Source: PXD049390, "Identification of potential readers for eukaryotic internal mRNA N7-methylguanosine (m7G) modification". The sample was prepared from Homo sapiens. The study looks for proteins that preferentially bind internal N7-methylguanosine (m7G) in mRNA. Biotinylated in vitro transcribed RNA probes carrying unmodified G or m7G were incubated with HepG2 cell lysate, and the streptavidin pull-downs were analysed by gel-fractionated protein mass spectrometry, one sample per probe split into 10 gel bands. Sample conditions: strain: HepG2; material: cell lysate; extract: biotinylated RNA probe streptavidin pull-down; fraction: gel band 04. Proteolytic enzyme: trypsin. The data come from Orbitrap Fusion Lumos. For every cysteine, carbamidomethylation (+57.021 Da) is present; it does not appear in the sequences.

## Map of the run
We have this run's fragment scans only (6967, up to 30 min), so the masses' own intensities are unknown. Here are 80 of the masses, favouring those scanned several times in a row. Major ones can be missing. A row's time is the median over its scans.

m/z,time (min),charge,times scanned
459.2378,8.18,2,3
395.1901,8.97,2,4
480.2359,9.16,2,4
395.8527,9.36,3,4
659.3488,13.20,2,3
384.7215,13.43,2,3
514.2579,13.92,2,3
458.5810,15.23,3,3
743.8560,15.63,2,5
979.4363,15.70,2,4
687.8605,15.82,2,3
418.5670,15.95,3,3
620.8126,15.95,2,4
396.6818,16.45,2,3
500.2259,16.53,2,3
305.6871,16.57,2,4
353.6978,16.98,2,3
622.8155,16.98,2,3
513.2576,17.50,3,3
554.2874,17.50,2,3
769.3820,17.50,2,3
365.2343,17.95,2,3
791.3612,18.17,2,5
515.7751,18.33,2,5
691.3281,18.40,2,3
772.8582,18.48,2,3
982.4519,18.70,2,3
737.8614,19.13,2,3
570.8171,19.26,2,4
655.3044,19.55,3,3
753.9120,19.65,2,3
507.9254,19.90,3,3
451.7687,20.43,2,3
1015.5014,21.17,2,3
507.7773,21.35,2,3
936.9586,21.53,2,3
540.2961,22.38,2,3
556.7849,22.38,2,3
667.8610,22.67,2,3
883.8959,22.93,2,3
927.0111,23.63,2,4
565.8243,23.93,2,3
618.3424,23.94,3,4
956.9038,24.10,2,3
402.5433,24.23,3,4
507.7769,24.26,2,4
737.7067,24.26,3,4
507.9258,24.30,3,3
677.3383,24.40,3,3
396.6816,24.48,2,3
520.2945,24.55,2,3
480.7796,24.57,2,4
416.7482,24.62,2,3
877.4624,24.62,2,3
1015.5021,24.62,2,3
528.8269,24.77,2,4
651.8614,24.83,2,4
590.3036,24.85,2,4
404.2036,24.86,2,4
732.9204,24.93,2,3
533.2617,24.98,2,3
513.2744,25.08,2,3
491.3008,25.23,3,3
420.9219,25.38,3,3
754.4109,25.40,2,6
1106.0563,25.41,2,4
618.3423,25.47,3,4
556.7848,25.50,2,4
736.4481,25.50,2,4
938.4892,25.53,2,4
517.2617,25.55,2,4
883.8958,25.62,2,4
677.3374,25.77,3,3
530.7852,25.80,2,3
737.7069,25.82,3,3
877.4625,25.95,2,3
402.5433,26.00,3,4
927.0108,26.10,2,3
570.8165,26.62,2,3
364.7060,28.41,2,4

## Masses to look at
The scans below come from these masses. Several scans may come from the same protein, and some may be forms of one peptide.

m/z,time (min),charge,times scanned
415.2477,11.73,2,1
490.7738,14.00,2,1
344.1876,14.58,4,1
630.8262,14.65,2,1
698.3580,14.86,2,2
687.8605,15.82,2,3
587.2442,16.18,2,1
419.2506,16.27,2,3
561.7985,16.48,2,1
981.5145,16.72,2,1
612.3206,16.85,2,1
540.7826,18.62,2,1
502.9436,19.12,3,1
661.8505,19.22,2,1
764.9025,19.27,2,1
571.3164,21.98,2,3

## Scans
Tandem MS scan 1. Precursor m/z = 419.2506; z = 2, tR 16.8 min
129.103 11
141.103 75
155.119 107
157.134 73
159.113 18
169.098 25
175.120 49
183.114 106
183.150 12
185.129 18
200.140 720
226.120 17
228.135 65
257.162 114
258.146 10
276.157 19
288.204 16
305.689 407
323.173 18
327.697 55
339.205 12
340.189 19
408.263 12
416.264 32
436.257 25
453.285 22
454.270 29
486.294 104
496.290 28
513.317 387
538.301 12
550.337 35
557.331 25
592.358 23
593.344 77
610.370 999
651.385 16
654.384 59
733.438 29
First choice: NIPPQLR (confident)
Explained peaks:
175.120,y1
288.204,y2
416.264,y3
513.317,y4
257.162,y4 2+
610.370,y5
305.689,y5 2+
228.135,b2
496.290,y4-NH3
593.344,y5-NH3
200.140,a2
226.120,internal PQ
323.173,internal PPQ
339.205,internal PQL
436.257,internal IPPQ

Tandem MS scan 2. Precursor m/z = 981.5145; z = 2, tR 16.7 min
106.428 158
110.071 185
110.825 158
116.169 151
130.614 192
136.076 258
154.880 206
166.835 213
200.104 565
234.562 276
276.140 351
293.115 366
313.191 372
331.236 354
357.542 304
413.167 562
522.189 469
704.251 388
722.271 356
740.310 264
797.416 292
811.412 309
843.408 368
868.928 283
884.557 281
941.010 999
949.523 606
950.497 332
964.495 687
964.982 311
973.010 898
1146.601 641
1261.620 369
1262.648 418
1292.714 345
First choice: QAIM(ox)KLN(deam)GHQLENHALK (doubtful)
Explained peaks:
331.236,y3
1146.601,y10
1261.620,y11
200.104,b2
313.191,b3
843.408,b15-NH3 2+
949.523,precursor-CH4SO 2+
973.010,precursor-NH3 2+
110.071,imm H

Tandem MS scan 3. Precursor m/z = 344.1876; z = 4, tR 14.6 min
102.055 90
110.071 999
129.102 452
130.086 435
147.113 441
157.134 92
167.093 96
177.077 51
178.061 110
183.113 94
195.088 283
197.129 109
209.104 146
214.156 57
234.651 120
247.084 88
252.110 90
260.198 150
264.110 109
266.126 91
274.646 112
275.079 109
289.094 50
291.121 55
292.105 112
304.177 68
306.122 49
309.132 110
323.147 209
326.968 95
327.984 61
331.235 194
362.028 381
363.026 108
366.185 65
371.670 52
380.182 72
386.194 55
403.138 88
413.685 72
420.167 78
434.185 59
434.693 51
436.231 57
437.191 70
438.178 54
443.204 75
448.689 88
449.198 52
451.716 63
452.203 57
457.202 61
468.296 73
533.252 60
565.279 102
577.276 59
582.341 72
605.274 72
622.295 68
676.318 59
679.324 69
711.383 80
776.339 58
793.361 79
First choice: LNGHQLENHALK (confident)
Explained peaks:
147.113,y1
260.198,y2
331.235,y3
468.296,y4
234.651,y4 2+
582.341,y5
711.383,y6
129.102,y1-H2O
130.086,y1-NH3
533.252,b5-NH3
309.132,internal NGH
323.147,internal GHQ
436.231,internal GHQL
437.191,internal NGHQ
102.055,imm E
110.071,imm H

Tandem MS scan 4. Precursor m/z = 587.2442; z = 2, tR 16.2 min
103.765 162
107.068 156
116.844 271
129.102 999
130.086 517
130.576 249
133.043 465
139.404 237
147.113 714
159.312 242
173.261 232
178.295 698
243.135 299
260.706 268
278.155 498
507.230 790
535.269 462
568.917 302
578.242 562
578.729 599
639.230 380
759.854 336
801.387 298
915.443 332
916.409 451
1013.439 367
First choice: CPDEHWAMK (confident)
Explained peaks:
147.113,y1
278.155,y2
535.269,y4
801.387,y6
916.409,y7
1013.439,y8
507.230,y8 2+
639.230,b5
129.102,y1-H2O
130.086,y1-NH3
133.043,a1
578.242,precursor-H2O 2+
578.729,precursor-NH3 2+

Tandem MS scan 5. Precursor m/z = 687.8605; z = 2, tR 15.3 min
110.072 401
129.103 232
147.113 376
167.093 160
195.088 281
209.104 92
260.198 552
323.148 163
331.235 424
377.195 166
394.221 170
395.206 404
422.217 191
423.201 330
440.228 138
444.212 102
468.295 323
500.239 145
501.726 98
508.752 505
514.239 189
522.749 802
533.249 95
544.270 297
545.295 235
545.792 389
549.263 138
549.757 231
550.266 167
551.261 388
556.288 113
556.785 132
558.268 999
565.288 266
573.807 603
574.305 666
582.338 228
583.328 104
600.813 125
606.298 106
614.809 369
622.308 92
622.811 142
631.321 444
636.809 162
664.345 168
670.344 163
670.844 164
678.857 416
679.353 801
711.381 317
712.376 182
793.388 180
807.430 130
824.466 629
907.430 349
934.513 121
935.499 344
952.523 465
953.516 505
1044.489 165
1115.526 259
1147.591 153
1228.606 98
Compared with scan 3, the neutral mass is about 0.99 Da heavier. Shared peaks include scan 3's y1, y2, y3, y4, y5 and y6.
First choice: LN(deam)GHQLENHALK (fairly confident)
Explained peaks:
147.113,y1
260.198,y2
331.235,y3
468.295,y4
582.338,y5
711.381,y6
824.466,y7
952.523,y8
545.295,y9 2+
573.807,y10 2+
631.321,y11 2+
423.201,b4
551.261,b5
664.345,b6
793.388,b7
907.430,b8
1044.489,b9
522.749,b9 2+
1115.526,b10
558.268,b10 2+
1228.606,b11
614.809,b11 2+
129.103,y1-H2O
934.513,y8-H2O
935.499,y8-NH3
565.288,y10-NH3 2+
622.811,y11-NH3 2+
533.249,b5-H2O
514.239,b9-NH3 2+
549.263,b10-H2O 2+
549.757,b10-NH3 2+
606.298,b11-NH3 2+
395.206,a4
678.857,precursor-H2O 2+
679.353,precursor-NH3 2+
167.093,internal GH-CO
195.088,internal GH
209.104,internal HA
323.148,internal GHQ
110.072,imm H
574.305,y10 2+ 13C

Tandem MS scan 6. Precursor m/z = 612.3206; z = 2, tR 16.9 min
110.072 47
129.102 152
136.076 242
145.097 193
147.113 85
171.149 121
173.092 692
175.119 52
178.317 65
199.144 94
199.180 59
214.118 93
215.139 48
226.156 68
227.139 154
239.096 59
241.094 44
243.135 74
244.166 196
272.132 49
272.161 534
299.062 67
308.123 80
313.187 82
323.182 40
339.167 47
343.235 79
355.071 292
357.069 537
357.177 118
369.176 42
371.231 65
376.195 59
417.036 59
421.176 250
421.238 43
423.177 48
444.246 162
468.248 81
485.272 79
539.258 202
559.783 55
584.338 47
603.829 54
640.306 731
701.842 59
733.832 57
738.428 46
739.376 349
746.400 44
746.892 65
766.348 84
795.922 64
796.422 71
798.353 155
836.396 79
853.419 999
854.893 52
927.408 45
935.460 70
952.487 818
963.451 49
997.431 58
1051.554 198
First choice: TAVVNVTYSNR (confident)
Explained peaks:
175.119,y1
376.195,y3
539.258,y4
640.306,y5
739.376,y6
853.419,y7
952.487,y8
1051.554,y9
173.092,b2
272.161,b3
371.231,b4
485.272,b5
584.338,b6
836.396,y7-NH3
935.460,y8-NH3
468.248,b5-NH3
145.097,a2
244.166,a3
343.235,a4
171.149,internal VV-CO
199.144,internal VV
214.118,internal VN
313.187,internal VVN
136.076,imm Y

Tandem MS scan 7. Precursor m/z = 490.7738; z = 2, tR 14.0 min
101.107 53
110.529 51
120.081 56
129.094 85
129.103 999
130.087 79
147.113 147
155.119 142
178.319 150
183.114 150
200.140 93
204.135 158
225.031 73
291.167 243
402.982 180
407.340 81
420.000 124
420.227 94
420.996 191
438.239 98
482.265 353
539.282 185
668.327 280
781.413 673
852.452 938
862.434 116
First choice: KAIETFSGK (confident)
Explained peaks:
147.113,y1
204.135,y2
291.167,y3
438.239,y4
539.282,y5
668.327,y6
781.413,y7
852.452,y8
200.140,b2
129.103,y1-H2O
130.087,y1-NH3
420.227,y4-H2O
183.114,b2-NH3
101.107,a1
482.265,precursor-NH3 2+
120.081,imm F

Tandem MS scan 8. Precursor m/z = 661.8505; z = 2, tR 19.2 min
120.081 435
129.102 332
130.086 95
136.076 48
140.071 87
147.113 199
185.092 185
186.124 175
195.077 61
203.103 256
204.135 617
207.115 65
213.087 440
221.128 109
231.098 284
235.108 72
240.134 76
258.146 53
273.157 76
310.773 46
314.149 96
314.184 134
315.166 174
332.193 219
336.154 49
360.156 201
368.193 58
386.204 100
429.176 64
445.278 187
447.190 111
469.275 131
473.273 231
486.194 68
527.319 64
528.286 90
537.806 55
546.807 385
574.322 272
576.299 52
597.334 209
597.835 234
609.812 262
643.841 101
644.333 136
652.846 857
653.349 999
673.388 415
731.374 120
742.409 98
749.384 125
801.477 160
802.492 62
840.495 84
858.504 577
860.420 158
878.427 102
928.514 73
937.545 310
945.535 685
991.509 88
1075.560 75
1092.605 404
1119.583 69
First choice: ETFSGKVELQGK (confident)
Explained peaks:
147.113,y1
204.135,y2
332.193,y3
445.278,y4
574.322,y5
673.388,y6
801.477,y7
858.504,y8
945.535,y9
473.273,y9 2+
1092.605,y10
546.807,y10 2+
597.334,y11 2+
231.098,b2
749.384,b7
878.427,b8
991.509,b9
129.102,y1-H2O
130.086,y1-NH3
186.124,y2-H2O
314.184,y3-H2O
315.166,y3-NH3
840.495,y8-H2O
928.514,y9-NH3
537.806,y10-H2O 2+
213.087,b2-H2O
360.156,b3-H2O
447.190,b4-H2O
731.374,b7-H2O
860.420,b8-H2O
203.103,a2
652.846,precursor-H2O 2+
207.115,internal FS-CO
235.108,internal FS
273.157,internal SGK
336.154,internal TFS
120.081,imm F
597.835,y11 2+ 13C
653.349,precursor-H2O 2+ 13C

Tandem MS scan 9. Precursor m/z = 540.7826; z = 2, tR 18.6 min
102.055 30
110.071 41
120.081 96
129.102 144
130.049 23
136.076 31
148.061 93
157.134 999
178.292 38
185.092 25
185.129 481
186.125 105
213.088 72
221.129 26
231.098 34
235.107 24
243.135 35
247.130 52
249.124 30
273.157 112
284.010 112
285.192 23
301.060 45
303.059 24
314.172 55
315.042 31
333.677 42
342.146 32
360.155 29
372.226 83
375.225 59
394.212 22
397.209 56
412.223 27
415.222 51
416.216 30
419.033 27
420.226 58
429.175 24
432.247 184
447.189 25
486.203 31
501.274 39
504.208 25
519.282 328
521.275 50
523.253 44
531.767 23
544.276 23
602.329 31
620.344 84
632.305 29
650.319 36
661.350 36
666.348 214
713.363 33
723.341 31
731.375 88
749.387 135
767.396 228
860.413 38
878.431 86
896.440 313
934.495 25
First choice: AIETFSGKVE (confident)
Explained peaks:
148.061,y1
247.130,y2
375.225,y3
432.247,y4
519.282,y5
666.348,y6
333.677,y6 2+
767.396,y7
896.440,y8
185.129,b2
314.172,b3
415.222,b4
130.049,y1-H2O
749.387,y7-H2O
878.431,y8-H2O
397.209,b4-H2O
544.276,b5-H2O
157.134,a2
186.125,internal GK
213.088,internal ET-H2O
221.129,internal TF-CO
231.098,internal ET
235.107,internal FS
243.135,internal IE
249.124,internal TF
273.157,internal SGK
285.192,internal GKV
372.226,internal SGKV
420.226,internal FSGK
102.055,imm E
120.081,imm F

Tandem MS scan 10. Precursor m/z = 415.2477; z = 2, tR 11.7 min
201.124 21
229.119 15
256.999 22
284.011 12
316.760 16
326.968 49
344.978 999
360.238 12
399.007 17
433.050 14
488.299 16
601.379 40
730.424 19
First choice: VELQGKR (fairly confident)
Explained peaks:
360.238,y3
488.299,y4
601.379,y5
730.424,y6
229.119,b2
201.124,a2

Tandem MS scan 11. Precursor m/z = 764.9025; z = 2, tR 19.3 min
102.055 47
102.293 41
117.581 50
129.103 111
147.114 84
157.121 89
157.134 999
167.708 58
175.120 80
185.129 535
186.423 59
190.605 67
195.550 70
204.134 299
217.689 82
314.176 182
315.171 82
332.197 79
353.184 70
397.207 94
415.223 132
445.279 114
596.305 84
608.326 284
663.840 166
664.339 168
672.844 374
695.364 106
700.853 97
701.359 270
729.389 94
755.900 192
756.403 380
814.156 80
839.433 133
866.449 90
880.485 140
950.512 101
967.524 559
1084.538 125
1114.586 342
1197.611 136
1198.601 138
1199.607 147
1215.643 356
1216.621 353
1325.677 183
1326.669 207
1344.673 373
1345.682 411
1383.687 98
Against scan 8, the neutral mass is about 206.10 Da heavier. Recurring here: scan 8's y1, y2, y3 and y4. Shifted by that mass: that scan's b8 to 1084.538 (b10 here), b9 to 1197.611 (b11 here).
First choice: AIETFSGKVELQGK, carrying a sodium ion in place of a proton (+21.982 Da) at an undetermined site (fairly confident)
Explained peaks:
147.114,y1
204.134,y2
332.197,y3
445.279,y4
596.305,y5
695.364,y6
880.485,y8
967.524,y9
1114.586,y10
1215.643,y11
608.326,y11 2+
1344.673,y12
672.844,y12 2+
729.389,y13 2+
185.129,b2
314.176,b3
415.223,b4
1084.538,b10
1197.611,b11
1325.677,b12
129.103,y1-H2O
315.171,y3-NH3
950.512,y9-NH3
1198.601,y11-NH3
1326.669,y12-H2O
663.840,y12-H2O 2+
664.339,y12-NH3 2+
397.207,b4-H2O
157.134,a2
755.900,precursor-H2O 2+
756.403,precursor-NH3 2+
102.055,imm E
1199.607,y11-NH3 13C
1345.682,y12 13C

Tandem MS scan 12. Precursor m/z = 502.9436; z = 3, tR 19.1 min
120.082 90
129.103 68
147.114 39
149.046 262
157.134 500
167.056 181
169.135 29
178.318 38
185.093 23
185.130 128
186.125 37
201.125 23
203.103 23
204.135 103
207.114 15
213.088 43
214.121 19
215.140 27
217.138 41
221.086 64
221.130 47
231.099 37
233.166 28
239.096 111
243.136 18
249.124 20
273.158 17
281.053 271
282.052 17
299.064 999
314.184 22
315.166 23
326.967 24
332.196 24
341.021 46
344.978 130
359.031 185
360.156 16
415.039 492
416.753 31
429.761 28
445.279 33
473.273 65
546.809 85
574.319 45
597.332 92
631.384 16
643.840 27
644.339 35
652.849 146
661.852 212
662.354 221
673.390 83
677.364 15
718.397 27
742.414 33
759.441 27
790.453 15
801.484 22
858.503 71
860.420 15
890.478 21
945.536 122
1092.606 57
Against scan 11, this peptide measures about 21.98 Da lighter. Shared peaks include that scan's b2, y1, y2, y3 and y4. Moved by the same mass: scan 11's y5 to 574.319, y6 to 673.390, y8 to 858.503, y9 to 945.536, y10 to 1092.606.
First choice: AIETFSGKVELQGK (confident)
Explained peaks:
147.114,y1
204.135,y2
332.196,y3
445.279,y4
574.319,y5
673.390,y6
801.484,y7
858.503,y8
429.761,y8 2+
945.536,y9
473.273,y9 2+
1092.606,y10
546.809,y10 2+
597.332,y11 2+
661.852,y12 2+
718.397,y13 2+
185.130,b2
129.103,y1-H2O
186.125,y2-H2O
314.184,y3-H2O
315.166,y3-NH3
652.849,y12-H2O 2+
643.840,b12-NH3 2+
157.134,a2
273.158,internal SGK
120.082,imm F
644.339,b12-NH3 2+ 13C
662.354,y12 2+ 13C

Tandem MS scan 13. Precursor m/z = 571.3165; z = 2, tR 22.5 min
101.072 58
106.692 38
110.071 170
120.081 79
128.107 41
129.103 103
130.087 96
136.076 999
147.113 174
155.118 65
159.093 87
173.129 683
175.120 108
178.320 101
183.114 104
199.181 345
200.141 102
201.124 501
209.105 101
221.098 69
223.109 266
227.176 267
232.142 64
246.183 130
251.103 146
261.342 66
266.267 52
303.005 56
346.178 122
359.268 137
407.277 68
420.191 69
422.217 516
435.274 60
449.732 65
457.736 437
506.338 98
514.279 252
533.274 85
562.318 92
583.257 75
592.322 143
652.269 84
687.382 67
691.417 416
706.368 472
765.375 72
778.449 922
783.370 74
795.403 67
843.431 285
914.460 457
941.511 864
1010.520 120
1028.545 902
First choice: ISYSGQFLVK (confident)
Explained peaks:
147.113,y1
246.183,y2
359.268,y3
506.338,y4
691.417,y6
778.449,y7
941.511,y8
1028.545,y9
201.124,b2
783.370,b7
129.103,y1-H2O
130.087,y1-NH3
183.114,b2-H2O
346.178,b3-H2O
173.129,a2
562.318,precursor-H2O 2+
223.109,internal SY-CO
251.103,internal SY
420.191,internal SGQF
101.072,imm Q
120.081,imm F
136.076,imm Y

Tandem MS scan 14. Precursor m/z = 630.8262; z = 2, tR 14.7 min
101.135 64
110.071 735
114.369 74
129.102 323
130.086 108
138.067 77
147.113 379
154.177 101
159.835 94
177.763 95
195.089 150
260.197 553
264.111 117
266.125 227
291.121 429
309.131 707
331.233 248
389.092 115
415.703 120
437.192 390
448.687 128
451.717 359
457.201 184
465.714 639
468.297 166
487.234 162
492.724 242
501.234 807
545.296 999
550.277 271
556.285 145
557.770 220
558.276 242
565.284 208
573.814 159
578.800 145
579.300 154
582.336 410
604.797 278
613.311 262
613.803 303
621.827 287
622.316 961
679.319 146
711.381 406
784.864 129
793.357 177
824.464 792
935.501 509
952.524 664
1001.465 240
Relative to scan 3, the neutral mass is about 113.08 Da lighter. The peaks in common include that scan's y1, y2, y3, y4, y5 and y6.
First choice: NGHQLENHALK (confident)
Explained peaks:
147.113,y1
260.197,y2
331.233,y3
468.297,y4
582.336,y5
711.381,y6
824.464,y7
952.524,y8
545.296,y9 2+
573.814,y10 2+
309.131,b3
437.192,b4
550.277,b5
679.319,b6
793.357,b7
465.714,b8 2+
1001.465,b9
501.234,b9 2+
557.770,b10 2+
129.102,y1-H2O
130.086,y1-NH3
935.501,y8-NH3
291.121,b3-H2O
457.201,b8-NH3 2+
492.724,b9-NH3 2+
621.827,precursor-H2O 2+
622.316,precursor-NH3 2+
195.089,internal GH
266.125,internal HQ
110.071,imm H
558.276,b10 2+ 13C

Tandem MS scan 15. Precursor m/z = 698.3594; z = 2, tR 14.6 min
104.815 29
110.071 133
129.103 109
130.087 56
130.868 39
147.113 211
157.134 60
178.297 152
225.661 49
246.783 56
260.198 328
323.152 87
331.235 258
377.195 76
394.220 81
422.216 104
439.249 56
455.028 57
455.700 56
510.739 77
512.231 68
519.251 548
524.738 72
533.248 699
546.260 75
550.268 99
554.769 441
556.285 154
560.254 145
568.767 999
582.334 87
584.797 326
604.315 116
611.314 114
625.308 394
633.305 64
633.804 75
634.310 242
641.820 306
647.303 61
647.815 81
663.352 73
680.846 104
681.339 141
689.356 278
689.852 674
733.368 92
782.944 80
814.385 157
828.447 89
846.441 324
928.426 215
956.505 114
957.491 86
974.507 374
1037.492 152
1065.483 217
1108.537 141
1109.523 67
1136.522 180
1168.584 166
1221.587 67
Relative to scan 3, this peptide measures about 21.98 Da heavier. The peaks in common include that scan's y1, y2, y3 and y5. Moved by the same mass: scan 3's y6 to 733.368.
First choice: LNGHQLENHALK and a sodium ion in place of a proton (+21.982 Da), position not fixed by the fragments (fairly confident)
Explained peaks:
147.113,y1
260.198,y2
331.235,y3
582.334,y5
733.368,y6
846.441,y7
974.507,y8
556.285,y9 2+
1168.584,y10
584.797,y10 2+
641.820,y11 2+
422.216,b4
550.268,b5
663.352,b6
814.385,b7
928.426,b8
1065.483,b9
533.248,b9 2+
1136.522,b10
568.767,b10 2+
625.308,b11 2+
129.103,y1-H2O
130.087,y1-NH3
828.447,y7-H2O
956.505,y8-H2O
957.491,y8-NH3
633.305,y11-NH3 2+
524.738,b9-NH3 2+
560.254,b10-NH3 2+
394.220,a4
1037.492,a9
1108.537,a10
689.356,precursor-H2O 2+
689.852,precursor-NH3 2+
110.071,imm H
633.804,y11-NH3 2+ 13C

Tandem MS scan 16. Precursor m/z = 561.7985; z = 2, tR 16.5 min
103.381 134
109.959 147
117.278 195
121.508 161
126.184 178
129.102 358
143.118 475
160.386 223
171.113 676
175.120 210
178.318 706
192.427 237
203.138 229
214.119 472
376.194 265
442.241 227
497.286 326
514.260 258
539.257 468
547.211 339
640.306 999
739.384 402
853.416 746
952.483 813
Relative to scan 6, this peptide measures about 101.04 Da lighter. The peaks in common include that scan's y1, y3, y4, y5, y7 and y8. Shifted by that mass: scan 6's b3 to 171.113 (b2 here).
First choice: AVVNVTYSNR (confident)
Explained peaks:
175.120,y1
376.194,y3
539.257,y4
640.306,y5
853.416,y7
952.483,y8
171.113,b2
143.118,a2
214.119,internal VN

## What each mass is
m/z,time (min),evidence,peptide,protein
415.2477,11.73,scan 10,VELQGKR,IGF2BP1
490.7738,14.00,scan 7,KAIETFSGK,IGF2BP1
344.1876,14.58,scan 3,LNGHQLENHALK,IGF2BP1
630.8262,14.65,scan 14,NGHQLENHALK,IGF2BP1
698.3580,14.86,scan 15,LNGHQLENHALK with a sodium ion in place of a proton (+21.982 Da); the site is not settled,IGF2BP1
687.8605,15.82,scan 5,LN(deam)GHQLENHALK,IGF2BP1
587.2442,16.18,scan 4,CPDEHWAMK,IGF2BP1
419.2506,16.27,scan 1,NIPPQLR,IGF2BP1
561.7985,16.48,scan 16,AVVNVTYSNR,IGF2BP1
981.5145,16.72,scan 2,QAIM(ox)KLN(deam)GHQLENHALK (only a guess),"IGF2BP1, if the peptide is right"
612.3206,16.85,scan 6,TAVVNVTYSNR,IGF2BP1
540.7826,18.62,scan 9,AIETFSGKVE,IGF2BP1
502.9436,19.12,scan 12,AIETFSGKVELQGK,IGF2BP1
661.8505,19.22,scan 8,ETFSGKVELQGK,IGF2BP1
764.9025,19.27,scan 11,AIETFSGKVELQGK + a sodium ion in place of a proton (+21.982 Da) (site open),IGF2BP1
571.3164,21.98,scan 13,ISYSGQFLVK,IGF2BP1

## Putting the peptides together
- Scans 1, 3, 4, 5, 6, 7, 8, 9, 10, 11, 12, 13, 14, 15 and 16: 12 peptides of Insulin-like growth factor 2 mRNA-binding protein 1 (IGF2BP1, Q9NZI8). These scans cover residues 27-36, 44-67, 87-93, 119-129 and 139-150 of its 577 residues. Scan 2 may belong here too.